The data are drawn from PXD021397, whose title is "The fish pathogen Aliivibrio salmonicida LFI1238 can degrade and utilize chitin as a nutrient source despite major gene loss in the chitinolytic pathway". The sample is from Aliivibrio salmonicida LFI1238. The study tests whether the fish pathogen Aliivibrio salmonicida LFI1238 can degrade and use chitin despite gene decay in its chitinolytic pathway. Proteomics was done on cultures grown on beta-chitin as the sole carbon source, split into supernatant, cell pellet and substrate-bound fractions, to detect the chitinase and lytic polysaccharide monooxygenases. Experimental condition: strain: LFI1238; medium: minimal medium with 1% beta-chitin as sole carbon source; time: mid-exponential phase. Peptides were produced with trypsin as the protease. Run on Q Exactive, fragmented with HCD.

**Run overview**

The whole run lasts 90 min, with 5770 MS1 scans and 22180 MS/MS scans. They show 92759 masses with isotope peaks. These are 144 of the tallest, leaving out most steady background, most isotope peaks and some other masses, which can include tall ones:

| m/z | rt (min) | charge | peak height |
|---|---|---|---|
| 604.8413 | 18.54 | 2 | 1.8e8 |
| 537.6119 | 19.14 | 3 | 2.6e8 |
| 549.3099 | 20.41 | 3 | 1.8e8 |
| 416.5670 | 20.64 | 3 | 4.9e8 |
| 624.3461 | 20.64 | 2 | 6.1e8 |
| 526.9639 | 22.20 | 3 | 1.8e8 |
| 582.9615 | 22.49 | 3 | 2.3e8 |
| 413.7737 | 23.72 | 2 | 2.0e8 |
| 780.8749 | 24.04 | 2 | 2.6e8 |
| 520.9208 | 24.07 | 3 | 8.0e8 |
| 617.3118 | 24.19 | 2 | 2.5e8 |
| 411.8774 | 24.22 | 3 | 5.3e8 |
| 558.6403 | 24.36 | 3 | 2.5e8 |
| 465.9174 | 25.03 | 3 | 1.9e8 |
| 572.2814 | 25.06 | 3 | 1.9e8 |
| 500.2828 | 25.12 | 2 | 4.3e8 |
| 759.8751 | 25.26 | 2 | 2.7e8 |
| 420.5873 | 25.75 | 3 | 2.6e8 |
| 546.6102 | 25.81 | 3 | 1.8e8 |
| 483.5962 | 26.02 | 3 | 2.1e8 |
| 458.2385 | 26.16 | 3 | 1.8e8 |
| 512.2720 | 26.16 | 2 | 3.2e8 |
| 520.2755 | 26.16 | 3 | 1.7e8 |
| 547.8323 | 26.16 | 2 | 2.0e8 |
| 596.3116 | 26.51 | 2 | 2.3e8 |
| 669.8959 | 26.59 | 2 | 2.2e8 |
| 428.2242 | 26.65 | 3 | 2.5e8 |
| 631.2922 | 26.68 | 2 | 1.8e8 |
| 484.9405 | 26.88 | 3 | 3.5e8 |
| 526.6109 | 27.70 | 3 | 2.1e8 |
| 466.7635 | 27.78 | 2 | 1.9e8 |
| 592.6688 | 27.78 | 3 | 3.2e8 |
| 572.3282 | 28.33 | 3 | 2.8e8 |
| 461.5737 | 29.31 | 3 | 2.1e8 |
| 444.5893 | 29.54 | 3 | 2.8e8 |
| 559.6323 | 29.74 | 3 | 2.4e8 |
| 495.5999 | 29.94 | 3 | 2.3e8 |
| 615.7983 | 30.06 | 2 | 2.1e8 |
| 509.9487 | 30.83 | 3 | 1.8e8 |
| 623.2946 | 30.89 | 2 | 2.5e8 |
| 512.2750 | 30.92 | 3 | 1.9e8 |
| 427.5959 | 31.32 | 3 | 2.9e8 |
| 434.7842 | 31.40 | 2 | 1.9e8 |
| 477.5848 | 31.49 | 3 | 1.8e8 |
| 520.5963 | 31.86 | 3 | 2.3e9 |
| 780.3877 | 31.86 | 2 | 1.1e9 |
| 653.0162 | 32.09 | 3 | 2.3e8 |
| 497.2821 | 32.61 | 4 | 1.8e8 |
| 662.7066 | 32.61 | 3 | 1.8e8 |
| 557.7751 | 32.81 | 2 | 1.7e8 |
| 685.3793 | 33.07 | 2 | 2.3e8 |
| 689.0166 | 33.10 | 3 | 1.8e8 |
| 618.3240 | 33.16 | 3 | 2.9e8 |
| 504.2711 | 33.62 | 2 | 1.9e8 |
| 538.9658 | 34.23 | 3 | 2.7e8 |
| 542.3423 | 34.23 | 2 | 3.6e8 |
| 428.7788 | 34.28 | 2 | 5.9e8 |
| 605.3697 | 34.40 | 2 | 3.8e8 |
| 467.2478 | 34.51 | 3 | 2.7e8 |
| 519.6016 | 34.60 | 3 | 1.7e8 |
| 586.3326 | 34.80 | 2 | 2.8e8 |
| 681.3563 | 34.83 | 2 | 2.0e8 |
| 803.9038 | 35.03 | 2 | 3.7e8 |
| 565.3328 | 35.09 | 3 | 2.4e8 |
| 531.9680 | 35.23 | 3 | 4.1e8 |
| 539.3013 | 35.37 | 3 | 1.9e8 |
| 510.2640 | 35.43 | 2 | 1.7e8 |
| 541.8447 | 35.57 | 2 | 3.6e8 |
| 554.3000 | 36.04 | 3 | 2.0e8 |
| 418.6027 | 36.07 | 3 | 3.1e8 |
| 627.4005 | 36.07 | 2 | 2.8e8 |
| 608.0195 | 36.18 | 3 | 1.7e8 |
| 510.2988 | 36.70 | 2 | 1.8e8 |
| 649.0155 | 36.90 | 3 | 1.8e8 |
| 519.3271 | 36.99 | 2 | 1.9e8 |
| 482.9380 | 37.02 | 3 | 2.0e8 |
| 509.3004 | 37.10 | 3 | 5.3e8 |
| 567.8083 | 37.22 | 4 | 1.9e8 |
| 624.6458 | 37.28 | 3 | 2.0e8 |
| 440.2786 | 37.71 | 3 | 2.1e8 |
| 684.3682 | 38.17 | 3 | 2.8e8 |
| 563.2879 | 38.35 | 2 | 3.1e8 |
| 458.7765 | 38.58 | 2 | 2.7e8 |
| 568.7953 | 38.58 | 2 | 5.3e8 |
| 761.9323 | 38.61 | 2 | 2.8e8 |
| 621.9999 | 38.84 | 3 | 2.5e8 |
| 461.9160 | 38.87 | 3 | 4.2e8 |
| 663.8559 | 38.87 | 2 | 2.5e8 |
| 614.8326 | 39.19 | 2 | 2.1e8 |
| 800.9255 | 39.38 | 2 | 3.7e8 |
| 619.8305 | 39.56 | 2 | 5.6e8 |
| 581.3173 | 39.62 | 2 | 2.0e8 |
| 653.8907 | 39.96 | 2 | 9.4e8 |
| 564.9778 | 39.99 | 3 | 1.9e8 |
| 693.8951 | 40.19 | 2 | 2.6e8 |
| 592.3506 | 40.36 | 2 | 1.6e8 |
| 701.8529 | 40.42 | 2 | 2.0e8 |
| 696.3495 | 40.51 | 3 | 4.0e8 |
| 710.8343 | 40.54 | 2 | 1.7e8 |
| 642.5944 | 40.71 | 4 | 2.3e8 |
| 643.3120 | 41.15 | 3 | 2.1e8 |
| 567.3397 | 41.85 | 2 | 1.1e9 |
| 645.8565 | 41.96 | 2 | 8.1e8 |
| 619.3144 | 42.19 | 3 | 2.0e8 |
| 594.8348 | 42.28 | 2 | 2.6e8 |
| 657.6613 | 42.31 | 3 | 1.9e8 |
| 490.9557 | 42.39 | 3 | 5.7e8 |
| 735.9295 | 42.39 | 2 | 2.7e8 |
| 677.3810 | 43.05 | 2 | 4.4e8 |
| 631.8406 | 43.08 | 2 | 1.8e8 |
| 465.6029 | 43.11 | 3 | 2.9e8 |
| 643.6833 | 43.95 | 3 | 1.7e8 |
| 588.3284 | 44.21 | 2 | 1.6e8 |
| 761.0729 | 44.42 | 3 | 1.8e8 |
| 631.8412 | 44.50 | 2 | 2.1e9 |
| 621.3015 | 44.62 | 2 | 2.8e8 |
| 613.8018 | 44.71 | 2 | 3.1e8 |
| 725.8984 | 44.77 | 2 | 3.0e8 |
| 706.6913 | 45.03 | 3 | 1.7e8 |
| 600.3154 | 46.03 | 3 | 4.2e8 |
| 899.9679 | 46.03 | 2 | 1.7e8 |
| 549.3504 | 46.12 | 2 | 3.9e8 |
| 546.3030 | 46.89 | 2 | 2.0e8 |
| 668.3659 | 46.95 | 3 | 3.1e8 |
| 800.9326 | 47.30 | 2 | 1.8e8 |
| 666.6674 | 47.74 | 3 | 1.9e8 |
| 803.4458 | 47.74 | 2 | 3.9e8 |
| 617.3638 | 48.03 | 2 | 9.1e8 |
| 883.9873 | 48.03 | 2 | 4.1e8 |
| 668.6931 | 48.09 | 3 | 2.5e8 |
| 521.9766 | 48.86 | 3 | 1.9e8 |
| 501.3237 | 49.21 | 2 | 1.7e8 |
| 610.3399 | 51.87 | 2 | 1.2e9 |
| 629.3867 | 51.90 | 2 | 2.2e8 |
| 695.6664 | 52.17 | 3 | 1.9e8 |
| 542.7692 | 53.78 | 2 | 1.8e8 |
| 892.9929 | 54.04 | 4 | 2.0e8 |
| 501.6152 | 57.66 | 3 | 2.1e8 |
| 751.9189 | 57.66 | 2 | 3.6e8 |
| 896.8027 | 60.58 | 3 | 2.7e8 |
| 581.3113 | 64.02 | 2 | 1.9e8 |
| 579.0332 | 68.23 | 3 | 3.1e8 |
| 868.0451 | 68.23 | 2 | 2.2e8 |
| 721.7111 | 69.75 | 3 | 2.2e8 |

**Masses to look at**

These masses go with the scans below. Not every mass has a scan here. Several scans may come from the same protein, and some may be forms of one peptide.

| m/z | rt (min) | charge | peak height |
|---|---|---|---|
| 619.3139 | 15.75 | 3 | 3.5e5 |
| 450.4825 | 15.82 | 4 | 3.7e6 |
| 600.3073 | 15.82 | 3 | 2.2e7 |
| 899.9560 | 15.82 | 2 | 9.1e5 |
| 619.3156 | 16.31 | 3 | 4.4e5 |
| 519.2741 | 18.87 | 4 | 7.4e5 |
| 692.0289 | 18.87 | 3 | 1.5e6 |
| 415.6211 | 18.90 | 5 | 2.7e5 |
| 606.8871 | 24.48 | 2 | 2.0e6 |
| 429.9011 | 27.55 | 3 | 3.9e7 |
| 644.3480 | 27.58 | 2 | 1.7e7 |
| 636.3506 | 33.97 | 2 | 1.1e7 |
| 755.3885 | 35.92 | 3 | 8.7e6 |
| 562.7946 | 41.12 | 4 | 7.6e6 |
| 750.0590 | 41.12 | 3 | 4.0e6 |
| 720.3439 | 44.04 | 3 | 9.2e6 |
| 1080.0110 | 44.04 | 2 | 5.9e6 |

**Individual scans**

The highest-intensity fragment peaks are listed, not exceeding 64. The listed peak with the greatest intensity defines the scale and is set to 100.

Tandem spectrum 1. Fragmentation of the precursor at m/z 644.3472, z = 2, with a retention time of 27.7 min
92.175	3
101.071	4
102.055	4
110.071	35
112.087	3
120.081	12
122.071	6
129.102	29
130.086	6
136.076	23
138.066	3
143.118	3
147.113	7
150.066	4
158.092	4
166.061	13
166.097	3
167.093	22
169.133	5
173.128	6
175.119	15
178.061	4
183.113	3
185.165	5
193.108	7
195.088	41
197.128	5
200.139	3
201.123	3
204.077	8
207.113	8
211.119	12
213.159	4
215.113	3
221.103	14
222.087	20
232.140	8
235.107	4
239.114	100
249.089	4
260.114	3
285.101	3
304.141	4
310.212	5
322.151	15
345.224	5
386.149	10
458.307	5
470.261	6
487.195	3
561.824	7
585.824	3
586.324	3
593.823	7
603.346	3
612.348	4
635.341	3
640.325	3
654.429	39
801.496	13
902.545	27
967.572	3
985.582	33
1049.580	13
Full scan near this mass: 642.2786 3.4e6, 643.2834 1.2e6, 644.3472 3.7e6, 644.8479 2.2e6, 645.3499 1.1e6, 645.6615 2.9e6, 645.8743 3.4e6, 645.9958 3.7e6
Peptide: THM[+15.9949]TFPVLLGR
Certainty: 99%
From: Lipoprotein (VSAL_II0788, B6ES57)
Annotated peaks: imm H at 110.071 | imm R-NH3 at 112.087 | imm F at 120.081 | y1-NH3 at 158.092 | internal PV-CO at 169.133 | y1 at 175.119 | internal VL-CO at 185.165 | internal PV at 197.128 | a2 at 211.119 | internal VL at 213.159 | y2-NH3 at 215.113 | b2-H2O at 221.103 | y2 at 232.140 | b2 at 239.114 | internal M[+15.9949]T at 249.089 | internal HM[+15.9949] at 285.101 | internal PVL at 310.212 | b3-CH4SO at 322.151 | y3 at 345.224 | b3 at 386.149 | y4 at 458.307 | b4 at 487.195 | y10-CH4SO²⁺ at 561.824 | y10²⁺ at 593.823 | precursor-CH4SO²⁺ at 612.348 | precursor-H2O²⁺ at 635.341 | y6 at 654.429 | y7 at 801.496 | y8 at 902.545 | y9-CH4SO at 985.582 | y9 at 1049.580

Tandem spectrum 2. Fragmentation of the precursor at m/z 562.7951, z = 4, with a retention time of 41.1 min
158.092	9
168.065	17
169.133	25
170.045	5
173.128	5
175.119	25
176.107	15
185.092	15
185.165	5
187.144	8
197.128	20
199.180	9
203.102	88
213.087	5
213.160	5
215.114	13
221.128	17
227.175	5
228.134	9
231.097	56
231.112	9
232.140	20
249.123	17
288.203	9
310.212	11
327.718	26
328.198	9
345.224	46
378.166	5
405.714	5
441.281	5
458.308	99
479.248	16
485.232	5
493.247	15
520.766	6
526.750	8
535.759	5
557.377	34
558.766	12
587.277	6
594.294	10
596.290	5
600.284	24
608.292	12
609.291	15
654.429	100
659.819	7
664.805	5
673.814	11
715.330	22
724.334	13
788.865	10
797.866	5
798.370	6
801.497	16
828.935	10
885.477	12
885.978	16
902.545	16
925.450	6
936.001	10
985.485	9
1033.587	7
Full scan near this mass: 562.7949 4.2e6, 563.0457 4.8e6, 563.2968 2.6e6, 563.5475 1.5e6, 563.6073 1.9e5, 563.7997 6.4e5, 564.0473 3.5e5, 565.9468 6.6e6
Compared with scan 1, this peptide measures about 960.47 Da heavier. Shared peaks include that scan's y1, y2, y3, y4, y6, y7 and y8.
Peptide: TEFTLNDRTHMTFPVLLGR
Certainty: 99%
From: Lipoprotein (VSAL_II0788, B6ES57)
Annotated peaks: y1-NH3 at 158.092 | internal PV-CO at 169.133 | y1 at 175.119 | internal VL-CO at 185.165 | internal PV at 197.128 | internal LL-CO at 199.180 | a2 at 203.102 | b2-H2O at 213.087 | internal VL at 213.160 | y2-NH3 at 215.114 | internal FT-CO at 221.128 | internal LL at 227.175 | internal LN at 228.134 | b2 at 231.097 | internal FT-H2O at 231.112 | y2 at 232.140 | internal FT at 249.123 | internal PVL at 310.212 | y6²⁺ at 327.718 | y3-NH3 at 328.198 | y3 at 345.224 | b3 at 378.166 | y4-NH3 at 441.281 | y4 at 458.308 | y5 at 557.377 | b10²⁺ at 608.292 | y6 at 654.429 | b11-H2O²⁺ at 664.805 | b11²⁺ at 673.814 | b12-H2O²⁺ at 715.330 | b12²⁺ at 724.334 | b13-H2O²⁺ at 788.865 | b13²⁺ at 797.866 | b13²⁺ isotope at 798.370 | y7 at 801.497 | y14²⁺ at 828.935 | y15²⁺ at 885.477 | y15²⁺ isotope at 885.978 | y8 at 902.545 | y16²⁺ at 936.001 | y9 at 1033.587

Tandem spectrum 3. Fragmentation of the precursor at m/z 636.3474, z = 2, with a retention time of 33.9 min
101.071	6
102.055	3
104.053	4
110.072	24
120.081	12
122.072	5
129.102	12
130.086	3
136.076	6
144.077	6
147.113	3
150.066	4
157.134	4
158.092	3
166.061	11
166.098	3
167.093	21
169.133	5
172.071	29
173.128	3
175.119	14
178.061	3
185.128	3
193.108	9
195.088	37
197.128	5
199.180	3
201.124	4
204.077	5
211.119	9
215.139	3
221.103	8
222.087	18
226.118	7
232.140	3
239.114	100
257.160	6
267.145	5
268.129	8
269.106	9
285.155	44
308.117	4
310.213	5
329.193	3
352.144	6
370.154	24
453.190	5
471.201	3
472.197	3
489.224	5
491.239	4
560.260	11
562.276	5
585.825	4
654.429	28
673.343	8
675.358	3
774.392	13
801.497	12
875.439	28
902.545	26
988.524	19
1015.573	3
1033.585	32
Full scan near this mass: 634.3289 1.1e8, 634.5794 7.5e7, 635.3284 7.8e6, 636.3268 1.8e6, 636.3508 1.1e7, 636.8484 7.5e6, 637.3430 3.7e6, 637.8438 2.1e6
Against scan 1, this peptide measures about 16.00 Da lighter. Recurring here: that scan's b2, y1, y2, y6, y7 and y8. Moved by the same mass, divided by the ion's charge: that scan's b3 to 370.154, b4 to 471.201, y9 to 1033.585, y10²⁺ to 585.825.
Peptide: THMTFPVLLGR
Certainty: 90%
From: Lipoprotein (VSAL_II0788, B6ES57)
Annotated peaks: imm M at 104.053 | imm H at 110.072 | imm F at 120.081 | y1-NH3 at 158.092 | internal PV-CO at 169.133 | y1 at 175.119 | internal PV at 197.128 | a2 at 211.119 | b2-H2O at 221.103 | y2 at 232.140 | b2 at 239.114 | internal HM at 269.106 | internal PVL at 310.213 | b3-H2O at 352.144 | b3 at 370.154 | b4-H2O at 453.190 | b4 at 471.201 | y10²⁺ at 585.825 | y6 at 654.429 | y7 at 801.497 | y8 at 902.545 | y9-H2O at 1015.573 | y9 at 1033.585

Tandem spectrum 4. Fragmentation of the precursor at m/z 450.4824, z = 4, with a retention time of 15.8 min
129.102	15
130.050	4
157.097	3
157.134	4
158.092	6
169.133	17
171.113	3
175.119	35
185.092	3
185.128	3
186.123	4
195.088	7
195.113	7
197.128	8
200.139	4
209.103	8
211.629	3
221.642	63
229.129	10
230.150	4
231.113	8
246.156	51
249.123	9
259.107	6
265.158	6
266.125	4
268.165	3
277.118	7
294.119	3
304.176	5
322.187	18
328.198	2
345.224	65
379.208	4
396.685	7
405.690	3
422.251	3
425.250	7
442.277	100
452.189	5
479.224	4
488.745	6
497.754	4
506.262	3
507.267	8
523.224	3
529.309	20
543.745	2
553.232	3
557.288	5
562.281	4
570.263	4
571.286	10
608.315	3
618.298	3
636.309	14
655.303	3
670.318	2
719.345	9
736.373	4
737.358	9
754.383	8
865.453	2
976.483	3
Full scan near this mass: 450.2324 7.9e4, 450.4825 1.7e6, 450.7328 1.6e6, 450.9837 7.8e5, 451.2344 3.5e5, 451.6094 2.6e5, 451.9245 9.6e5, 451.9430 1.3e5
Peptide: LAHGAGETKEFESPVAR
Certainty: 99%
From: Lipoprotein (VSAL_II0788, B6ES57)
Annotated peaks: internal SP-CO at 157.097 | a2 at 157.134 | y1-NH3 at 158.092 | internal PV-CO at 169.133 | internal VA at 171.113 | y1 at 175.119 | internal SP at 185.092 | b2 at 185.128 | internal HG at 195.088 | internal PV at 197.128 | internal AH at 209.103 | y4²⁺ at 221.642 | y2-NH3 at 229.129 | internal TK at 230.150 | y2 at 246.156 | internal EF-CO at 249.123 | internal EF-H2O at 259.107 | y5²⁺ at 265.158 | internal AHG at 266.125 | internal PVA at 268.165 | internal EF at 277.118 | b3-H2O at 304.176 | b3 at 322.187 | y3-NH3 at 328.198 | y3 at 345.224 | b4 at 379.208 | y4-NH3 at 425.250 | y4 at 442.277 | b10-H2O²⁺ at 488.745 | b10²⁺ at 497.754 | internal TKEF at 506.262 | b6 at 507.267 | y5 at 529.309 | b11-H2O²⁺ at 562.281 | b11²⁺ at 571.286 | a7 at 608.315 | b7-H2O at 618.298 | b7 at 636.309 | b13-H2O²⁺ at 670.318 | b8-H2O at 719.345 | b8 at 737.358 | b9 at 865.453 | b10-H2O at 976.483

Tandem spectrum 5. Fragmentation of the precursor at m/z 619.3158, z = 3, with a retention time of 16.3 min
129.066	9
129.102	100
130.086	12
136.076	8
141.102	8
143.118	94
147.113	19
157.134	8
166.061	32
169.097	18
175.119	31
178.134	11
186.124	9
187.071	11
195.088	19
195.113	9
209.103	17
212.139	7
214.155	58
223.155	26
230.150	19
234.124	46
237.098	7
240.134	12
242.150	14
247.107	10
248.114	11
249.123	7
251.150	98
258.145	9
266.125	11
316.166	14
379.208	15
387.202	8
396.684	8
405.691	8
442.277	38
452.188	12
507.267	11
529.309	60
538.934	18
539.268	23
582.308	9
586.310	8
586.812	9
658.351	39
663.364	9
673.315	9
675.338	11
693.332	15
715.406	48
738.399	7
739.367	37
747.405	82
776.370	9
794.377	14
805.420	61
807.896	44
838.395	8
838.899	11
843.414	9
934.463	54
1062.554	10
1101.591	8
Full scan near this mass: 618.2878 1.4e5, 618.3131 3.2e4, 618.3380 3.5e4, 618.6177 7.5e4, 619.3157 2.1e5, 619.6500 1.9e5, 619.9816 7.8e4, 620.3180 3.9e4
Relative to scan 4, this peptide measures about 57.03 Da heavier. Recurring here: that scan's y1, y4 and y5. Shifted by that mass: scan 4's b2 to 242.150, b3 to 379.208, b7 to 693.332, b8 to 794.377.
Peptide: [+57.0215]-LAHGAGETKEFESPVAR
Certainty: 80%
From: Lipoprotein (VSAL_II0788, B6ES57), if the peptide is right
Annotated peaks: internal GA at 129.066 | a1 at 143.118 | y1 at 175.119 | internal GE at 187.071 | internal HG at 195.088 | internal AH at 209.103 | internal TK-H2O at 212.139 | a2 at 214.155 | internal TK at 230.150 | internal KE-H2O at 240.134 | b2 at 242.150 | internal KE at 258.145 | internal AHG at 266.125 | b3 at 379.208 | y4 at 442.277 | b5 at 507.267 | y5 at 529.309 | y15³⁺ at 538.934 | y15³⁺ isotope at 539.268 | y10²⁺ at 582.308 | y6 at 658.351 | y12²⁺ at 675.338 | b7 at 693.332 | y14²⁺ at 739.367 | b8-H2O at 776.370 | b8 at 794.377 | y7 at 805.420 | y15²⁺ at 807.896 | y16²⁺ at 843.414 | y8 at 934.463 | y9 at 1062.554

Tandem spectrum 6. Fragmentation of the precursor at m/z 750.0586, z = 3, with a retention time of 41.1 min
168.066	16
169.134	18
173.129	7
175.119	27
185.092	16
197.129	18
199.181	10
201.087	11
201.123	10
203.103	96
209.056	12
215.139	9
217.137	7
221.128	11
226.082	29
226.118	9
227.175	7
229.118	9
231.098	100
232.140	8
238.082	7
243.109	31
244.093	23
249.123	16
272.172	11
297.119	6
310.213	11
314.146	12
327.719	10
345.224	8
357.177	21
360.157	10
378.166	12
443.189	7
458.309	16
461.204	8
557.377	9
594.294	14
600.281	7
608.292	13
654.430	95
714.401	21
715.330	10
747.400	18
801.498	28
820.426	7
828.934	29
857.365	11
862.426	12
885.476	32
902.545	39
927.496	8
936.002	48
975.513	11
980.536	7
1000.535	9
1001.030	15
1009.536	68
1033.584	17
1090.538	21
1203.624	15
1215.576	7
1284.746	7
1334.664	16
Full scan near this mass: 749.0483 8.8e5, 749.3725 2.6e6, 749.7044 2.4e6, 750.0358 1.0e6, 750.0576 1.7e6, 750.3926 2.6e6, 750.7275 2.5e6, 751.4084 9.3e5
The same neutral mass as scan 2, in a different charge state and at about the same time. Recurring here: scan 2's y6, y6²⁺, y7, y8, y9, y14²⁺, y15²⁺ and y16²⁺.
Peptide: TEFTLNDRTHMTFPVLLGR
Certainty: 99%
From: Lipoprotein (VSAL_II0788, B6ES57)
Annotated peaks: internal PV-CO at 169.134 | y1 at 175.119 | internal PV at 197.129 | internal LL-CO at 199.181 | a2 at 203.103 | internal TL at 215.139 | internal FT-CO at 221.128 | internal LL at 227.175 | b2 at 231.098 | y2 at 232.140 | internal FT at 249.123 | internal PVL at 310.213 | y6²⁺ at 327.719 | y3 at 345.224 | b3-H2O at 360.157 | b3 at 378.166 | y4 at 458.309 | b4-H2O at 461.204 | y5 at 557.377 | b10²⁺ at 608.292 | y6 at 654.430 | y12²⁺ at 714.401 | b12-H2O²⁺ at 715.330 | y7 at 801.498 | y14-NH3²⁺ at 820.426 | y14²⁺ at 828.934 | y15²⁺ at 885.476 | y8 at 902.545 | y16-NH3²⁺ at 927.496 | y16²⁺ at 936.002 | y17-H2O²⁺ at 1000.535 | y17-NH3²⁺ at 1001.030 | y17²⁺ at 1009.536 | y9 at 1033.584 | b10 at 1215.576
Apparently also in the isolation window: NQAEIDQIMIDLDGTENKAK [z=3] - b2 at 243.109 | b3 at 314.146 | b4 at 443.189 | y7 at 747.400 | y8 at 862.426 | y9 at 975.513 | y10 at 1090.538 | y11 at 1203.624 | y12 at 1334.664

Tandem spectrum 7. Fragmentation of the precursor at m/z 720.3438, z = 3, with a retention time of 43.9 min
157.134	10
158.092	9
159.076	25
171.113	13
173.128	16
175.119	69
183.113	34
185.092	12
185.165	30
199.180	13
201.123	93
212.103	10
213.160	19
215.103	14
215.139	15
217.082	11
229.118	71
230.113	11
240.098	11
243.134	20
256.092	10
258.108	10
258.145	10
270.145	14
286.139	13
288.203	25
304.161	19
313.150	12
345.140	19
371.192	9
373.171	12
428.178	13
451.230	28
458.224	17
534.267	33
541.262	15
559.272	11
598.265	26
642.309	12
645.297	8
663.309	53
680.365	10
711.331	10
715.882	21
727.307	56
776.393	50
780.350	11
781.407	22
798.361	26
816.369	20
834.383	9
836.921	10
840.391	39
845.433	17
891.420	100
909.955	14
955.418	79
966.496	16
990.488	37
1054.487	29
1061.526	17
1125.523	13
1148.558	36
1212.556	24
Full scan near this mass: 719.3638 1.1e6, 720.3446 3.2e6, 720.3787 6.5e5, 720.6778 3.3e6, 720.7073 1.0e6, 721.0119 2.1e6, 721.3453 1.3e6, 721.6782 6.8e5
Peptide: IDTGATTSSISAVDIEM[+15.9949]FER
Certainty: 99%
From: Lipoprotein (VSAL_II0788, B6ES57)
Annotated peaks: y1-NH3 at 158.092 | internal TG at 159.076 | internal AV at 171.113 | y1 at 175.119 | a2 at 201.123 | internal TGA-H2O at 212.103 | internal VD at 215.103 | internal IE-CO at 215.139 | internal DT at 217.082 | b2 at 229.118 | internal TGA at 230.113 | internal IE at 243.134 | internal SAV at 258.145 | internal AVD at 286.139 | y2 at 304.161 | internal DTGA at 345.140 | internal SAVD at 373.171 | y3 at 451.230 | b5 at 458.224 | y4-CH4SO at 534.267 | b6-H2O at 541.262 | b6 at 559.272 | y4 at 598.265 | b7-H2O at 642.309 | y5-CH4SO at 663.309 | y5 at 727.307 | y6-CH4SO at 776.393 | b9-H2O at 816.369 | b9 at 834.383 | y6 at 840.391 | y7-CH4SO at 891.420 | y7 at 955.418 | y8-CH4SO at 990.488 | y8 at 1054.487 | y9-CH4SO at 1061.526 | y9 at 1125.523 | y10-CH4SO at 1148.558 | y10 at 1212.556

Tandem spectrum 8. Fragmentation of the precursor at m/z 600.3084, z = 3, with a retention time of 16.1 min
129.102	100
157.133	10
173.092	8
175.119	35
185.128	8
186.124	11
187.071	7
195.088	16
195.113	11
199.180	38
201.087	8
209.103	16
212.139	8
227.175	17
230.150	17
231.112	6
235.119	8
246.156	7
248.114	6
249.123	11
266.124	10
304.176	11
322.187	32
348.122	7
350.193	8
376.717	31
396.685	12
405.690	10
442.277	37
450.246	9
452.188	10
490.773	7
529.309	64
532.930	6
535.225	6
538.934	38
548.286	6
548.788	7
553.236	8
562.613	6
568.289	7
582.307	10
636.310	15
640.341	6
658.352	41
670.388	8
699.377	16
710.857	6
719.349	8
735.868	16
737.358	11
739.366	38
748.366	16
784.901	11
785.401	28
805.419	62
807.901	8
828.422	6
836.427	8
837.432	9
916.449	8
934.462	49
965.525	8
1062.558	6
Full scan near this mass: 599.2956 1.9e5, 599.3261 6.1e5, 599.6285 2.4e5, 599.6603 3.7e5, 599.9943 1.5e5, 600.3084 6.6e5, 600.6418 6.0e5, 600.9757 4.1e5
The same neutral mass as scan 4, in a different charge state and at about the same time. Recurring here: that scan's b2, b3, b7, b8, y1, y2, y4 and y5.
Peptide: LAHGAGETKEFESPVAR
Certainty: 99%
From: Lipoprotein (VSAL_II0788, B6ES57)
Annotated peaks: a2 at 157.133 | y1 at 175.119 | b2 at 185.128 | internal GE at 187.071 | internal HG at 195.088 | internal AH at 209.103 | internal TK-H2O at 212.139 | internal TK at 230.150 | y2 at 246.156 | internal AHG at 266.124 | b3-H2O at 304.176 | b3 at 322.187 | y4 at 442.277 | b5 at 450.246 | y5 at 529.309 | y15³⁺ at 538.934 | y16³⁺ at 562.613 | y10²⁺ at 582.307 | b7 at 636.310 | y6-H2O at 640.341 | y6 at 658.352 | y13²⁺ at 710.857 | b8-H2O at 719.349 | b8 at 737.358 | y14²⁺ at 739.366 | y7 at 805.419 | y15²⁺ at 807.901 | y8-H2O at 916.449 | y8 at 934.462 | y9 at 1062.558

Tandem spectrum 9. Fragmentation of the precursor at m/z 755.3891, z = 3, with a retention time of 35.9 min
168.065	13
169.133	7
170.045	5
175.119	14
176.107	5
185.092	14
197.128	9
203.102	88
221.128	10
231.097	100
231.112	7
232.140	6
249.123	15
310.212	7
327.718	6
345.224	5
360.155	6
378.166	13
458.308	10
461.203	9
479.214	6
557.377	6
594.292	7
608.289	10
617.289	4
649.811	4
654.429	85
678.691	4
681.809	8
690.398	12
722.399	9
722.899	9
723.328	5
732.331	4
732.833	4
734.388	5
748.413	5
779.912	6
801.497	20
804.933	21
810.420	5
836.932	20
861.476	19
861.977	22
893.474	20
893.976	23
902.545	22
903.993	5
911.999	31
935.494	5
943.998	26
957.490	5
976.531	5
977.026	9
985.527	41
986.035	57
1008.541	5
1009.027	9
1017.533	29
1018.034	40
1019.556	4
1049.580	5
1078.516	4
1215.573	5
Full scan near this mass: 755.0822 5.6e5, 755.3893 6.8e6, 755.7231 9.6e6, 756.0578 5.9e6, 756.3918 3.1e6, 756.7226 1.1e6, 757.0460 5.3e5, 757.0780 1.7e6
Compared with scan 6, the neutral mass is about 15.99 Da heavier. Shared peaks include scan 6's y2, y3, y4, y5, y6, y6²⁺, y7 and y8. Shifted by that mass, divided by the ion's charge: scan 6's y9 to 1049.580, y12²⁺ to 722.399, y14²⁺ to 836.932, y15²⁺ to 893.474, y16²⁺ to 943.998.
Peptide: TEFTLNDRTHM[+15.9949]TFPVLLGR
Certainty: 99%
From: Lipoprotein (VSAL_II0788, B6ES57)
Annotated peaks: internal PV-CO at 169.133 | y1 at 175.119 | internal PV at 197.128 | a2 at 203.102 | internal FT-CO at 221.128 | b2 at 231.097 | internal FT-H2O at 231.112 | y2 at 232.140 | internal FT at 249.123 | internal PVL at 310.212 | y6²⁺ at 327.718 | y3 at 345.224 | b3-H2O at 360.155 | b3 at 378.166 | y4 at 458.308 | b4-H2O at 461.203 | b4 at 479.214 | y5 at 557.377 | b10²⁺ at 608.289 | y6 at 654.429 | y17³⁺ at 678.691 | b11²⁺ at 681.809 | y12-CH4SO²⁺ at 690.398 | y12²⁺ at 722.399 | y12²⁺ isotope at 722.899 | b12-H2O²⁺ at 723.328 | b12²⁺ at 732.331 | b12²⁺ isotope at 732.833 | y13²⁺ at 779.912 | y7 at 801.497 | y14-CH4SO²⁺ at 804.933 | y14²⁺ at 836.932 | y15-CH4SO²⁺ at 861.476 | y15-CH4SO²⁺ isotope at 861.977 | y15²⁺ at 893.474 | y15²⁺ isotope at 893.976 | y8 at 902.545 | y16-CH4SO²⁺ at 911.999 | y16²⁺ at 943.998 | y17-CH4SO²⁺ at 985.527 | y17-CH4SO²⁺ isotope at 986.035 | y17-NH3²⁺ at 1009.027 | y17²⁺ at 1017.533 | y17²⁺ isotope at 1018.034 | y9 at 1049.580 | b9 at 1078.516 | b10 at 1215.573

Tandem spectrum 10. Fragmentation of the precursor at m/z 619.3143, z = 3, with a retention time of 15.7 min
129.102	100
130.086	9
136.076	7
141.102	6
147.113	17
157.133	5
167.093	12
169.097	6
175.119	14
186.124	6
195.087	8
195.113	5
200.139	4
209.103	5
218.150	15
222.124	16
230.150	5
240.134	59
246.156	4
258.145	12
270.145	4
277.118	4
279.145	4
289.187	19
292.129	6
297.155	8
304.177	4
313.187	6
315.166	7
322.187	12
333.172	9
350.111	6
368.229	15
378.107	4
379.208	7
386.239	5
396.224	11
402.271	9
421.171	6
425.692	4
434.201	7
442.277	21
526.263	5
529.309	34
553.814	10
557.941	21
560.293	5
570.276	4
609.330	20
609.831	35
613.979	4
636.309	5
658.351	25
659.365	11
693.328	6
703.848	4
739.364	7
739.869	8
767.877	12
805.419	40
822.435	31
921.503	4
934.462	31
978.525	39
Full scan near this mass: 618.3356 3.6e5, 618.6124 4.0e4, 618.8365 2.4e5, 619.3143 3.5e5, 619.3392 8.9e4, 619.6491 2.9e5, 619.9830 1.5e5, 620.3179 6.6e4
Against scan 8, this peptide measures about 57.02 Da heavier. Recurring here: that scan's b7, y1, y2, y4, y5, y6, y7 and y8. Shifted by that mass, divided by the ion's charge: scan 8's y13²⁺ to 739.364, y14²⁺ to 767.877, y15³⁺ to 557.941.
Peptide: LAHGAGETK[+57.0215]EFESPVAR
Certainty: 90%
From: Lipoprotein (VSAL_II0788, B6ES57)
Annotated peaks: a2 at 157.133 | y1 at 175.119 | y2 at 246.156 | b3-H2O at 304.177 | b3 at 322.187 | b4 at 379.208 | y4 at 442.277 | b10²⁺ at 526.263 | y5 at 529.309 | y15³⁺ at 557.941 | y9²⁺ at 560.293 | b7 at 636.309 | y6 at 658.351 | y12²⁺ at 703.848 | y13²⁺ at 739.364 | y13²⁺ isotope at 739.869 | y14²⁺ at 767.877 | y7 at 805.419 | y8 at 934.462

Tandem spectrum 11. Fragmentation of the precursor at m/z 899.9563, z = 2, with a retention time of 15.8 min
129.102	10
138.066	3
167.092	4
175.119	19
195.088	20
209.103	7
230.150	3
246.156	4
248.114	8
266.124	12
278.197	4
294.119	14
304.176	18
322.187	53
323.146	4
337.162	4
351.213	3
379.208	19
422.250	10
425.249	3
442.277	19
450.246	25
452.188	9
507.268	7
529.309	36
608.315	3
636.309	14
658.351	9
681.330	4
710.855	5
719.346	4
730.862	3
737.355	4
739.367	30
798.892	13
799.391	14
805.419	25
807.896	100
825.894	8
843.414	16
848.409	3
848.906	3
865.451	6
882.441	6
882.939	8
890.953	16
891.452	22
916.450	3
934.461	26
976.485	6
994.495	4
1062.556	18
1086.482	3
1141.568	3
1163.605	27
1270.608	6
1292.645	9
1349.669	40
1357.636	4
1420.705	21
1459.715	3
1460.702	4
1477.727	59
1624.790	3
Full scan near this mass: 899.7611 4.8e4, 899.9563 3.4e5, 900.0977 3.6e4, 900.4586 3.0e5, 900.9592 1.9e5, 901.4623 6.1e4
Same neutral mass as scan 4, in a different charge state and at about the same time. The peaks in common include that scan's b6, b7, b8, b9, y1, y2, y4 and y5.
Peptide: LAHGAGETKEFESPVAR
Certainty: 99%
From: Lipoprotein (VSAL_II0788, B6ES57)
Annotated peaks: internal HG-CO at 167.092 | y1 at 175.119 | internal HG at 195.088 | internal AH at 209.103 | internal TK at 230.150 | y2 at 246.156 | internal AHG at 266.124 | b3-H2O at 304.176 | b3 at 322.187 | internal HGAG at 323.146 | internal AHGA at 337.162 | a4 at 351.213 | b4 at 379.208 | a5 at 422.250 | y4-NH3 at 425.249 | y4 at 442.277 | b5 at 450.246 | b6 at 507.268 | y5 at 529.309 | a7 at 608.315 | b7 at 636.309 | y6 at 658.351 | y13²⁺ at 710.855 | b8-H2O at 719.346 | b8 at 737.355 | y14²⁺ at 739.367 | y15-H2O²⁺ at 798.892 | y15-NH3²⁺ at 799.391 | y7 at 805.419 | y15²⁺ at 807.896 | y16²⁺ at 843.414 | b9 at 865.451 | precursor-H2O²⁺ at 890.953 | precursor-NH3²⁺ at 891.452 | y8-H2O at 916.450 | y8 at 934.461 | b10-H2O at 976.485 | b10 at 994.495 | y9 at 1062.556 | b11 at 1141.568 | y10 at 1163.605 | b12 at 1270.608 | y11 at 1292.645 | y12 at 1349.669 | b13 at 1357.636 | y13 at 1420.705 | y14-H2O at 1459.715 | y14-NH3 at 1460.702 | y14 at 1477.727 | b16 at 1624.790

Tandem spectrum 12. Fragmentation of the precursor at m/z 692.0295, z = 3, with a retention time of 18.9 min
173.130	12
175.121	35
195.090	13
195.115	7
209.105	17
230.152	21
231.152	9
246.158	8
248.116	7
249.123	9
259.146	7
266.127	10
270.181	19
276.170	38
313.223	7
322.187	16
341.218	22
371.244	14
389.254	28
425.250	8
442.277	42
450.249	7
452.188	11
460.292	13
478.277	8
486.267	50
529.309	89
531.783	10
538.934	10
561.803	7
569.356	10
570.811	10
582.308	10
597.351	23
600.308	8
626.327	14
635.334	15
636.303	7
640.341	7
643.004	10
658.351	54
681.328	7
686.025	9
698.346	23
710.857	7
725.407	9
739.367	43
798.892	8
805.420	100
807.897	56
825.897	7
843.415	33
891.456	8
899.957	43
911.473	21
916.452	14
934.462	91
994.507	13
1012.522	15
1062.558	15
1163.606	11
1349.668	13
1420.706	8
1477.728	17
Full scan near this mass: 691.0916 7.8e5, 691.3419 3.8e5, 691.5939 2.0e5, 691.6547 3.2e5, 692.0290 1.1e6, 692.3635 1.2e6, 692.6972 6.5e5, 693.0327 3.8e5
Compared with scan 10, this peptide measures about 218.15 Da heavier. Recurring here: scan 10's y1, y2, y4, y5, y6, y7 and y8. Moved by the same mass, divided by the ion's charge: scan 10's b4 to 597.351 (b5 here), b10²⁺ to 635.334 (b12²⁺ here).
Peptide: FKLAHGAGETKEFESPVAR
Certainty: 99%
From: Lipoprotein (VSAL_II0788, B6ES57)
Annotated peaks: y1 at 175.121 | internal HG at 195.090 | internal AH at 209.105 | internal TK at 230.152 | y2 at 246.158 | b2-NH3 at 259.146 | internal AHG at 266.127 | b2 at 276.170 | internal KLA at 313.223 | internal LAH at 322.187 | b3-H2O at 371.244 | b3 at 389.254 | y4-NH3 at 425.250 | y4 at 442.277 | b4 at 460.292 | y5 at 529.309 | y9²⁺ at 531.783 | b11-H2O²⁺ at 561.803 | a5 at 569.356 | b11²⁺ at 570.811 | y10²⁺ at 582.308 | b5 at 597.351 | y17³⁺ at 600.308 | b12-H2O²⁺ at 626.327 | b12²⁺ at 635.334 | y6-H2O at 640.341 | y18³⁺ at 643.004 | y6 at 658.351 | precursor-H2O³⁺ at 686.025 | y13²⁺ at 710.857 | b7 at 725.407 | y14²⁺ at 739.367 | y15-H2O²⁺ at 798.892 | y7 at 805.420 | y15²⁺ at 807.897 | y16²⁺ at 843.415 | y17²⁺ at 899.957 | b9 at 911.473 | y8-H2O at 916.452 | y8 at 934.462 | b10-H2O at 994.507 | b10 at 1012.522 | y9 at 1062.558 | y10 at 1163.606 | y12 at 1349.668 | y13 at 1420.706 | y14 at 1477.728

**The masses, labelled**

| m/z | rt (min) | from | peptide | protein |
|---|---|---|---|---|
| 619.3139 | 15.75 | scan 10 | LAHGAGETK[+57.0215]EFESPVAR | Lipoprotein (B6ES57) |
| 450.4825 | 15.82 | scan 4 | LAHGAGETKEFESPVAR | Lipoprotein (B6ES57) |
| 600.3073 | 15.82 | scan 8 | LAHGAGETKEFESPVAR | Lipoprotein (B6ES57) |
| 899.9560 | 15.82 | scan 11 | LAHGAGETKEFESPVAR | Lipoprotein (B6ES57) |
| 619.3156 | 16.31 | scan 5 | [+57.0215]-LAHGAGETKEFESPVAR (uncertain) | Lipoprotein (B6ES57), if the peptide is right |
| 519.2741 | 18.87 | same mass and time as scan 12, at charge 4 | FKLAHGAGETKEFESPVAR | Lipoprotein (B6ES57) |
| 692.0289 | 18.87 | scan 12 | FKLAHGAGETKEFESPVAR | Lipoprotein (B6ES57) |
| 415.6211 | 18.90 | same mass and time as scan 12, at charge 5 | FKLAHGAGETKEFESPVAR | Lipoprotein (B6ES57) |
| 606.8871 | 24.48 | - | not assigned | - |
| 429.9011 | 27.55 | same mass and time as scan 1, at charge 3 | THM[+15.9949]TFPVLLGR | Lipoprotein (B6ES57) |
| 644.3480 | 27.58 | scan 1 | THM[+15.9949]TFPVLLGR | Lipoprotein (B6ES57) |
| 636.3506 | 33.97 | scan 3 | THMTFPVLLGR | Lipoprotein (B6ES57) |
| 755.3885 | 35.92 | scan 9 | TEFTLNDRTHM[+15.9949]TFPVLLGR | Lipoprotein (B6ES57) |
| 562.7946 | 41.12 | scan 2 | TEFTLNDRTHMTFPVLLGR | Lipoprotein (B6ES57) |
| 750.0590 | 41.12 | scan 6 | TEFTLNDRTHMTFPVLLGR | Lipoprotein (B6ES57) |
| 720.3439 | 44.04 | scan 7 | IDTGATTSSISAVDIEM[+15.9949]FER | Lipoprotein (B6ES57) |
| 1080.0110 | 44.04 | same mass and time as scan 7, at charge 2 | IDTGATTSSISAVDIEM[+15.9949]FER | Lipoprotein (B6ES57) |

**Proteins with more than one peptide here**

- Scans 1, 2, 3, 4, 6, 7, 8, 9, 10, 11 and 12: 5 peptides of Lipoprotein (VSAL_II0788, B6ES57). These scans cover residues 104-123, 131-149 and 180-198 of its 222 residues. Scan 5 may belong here too.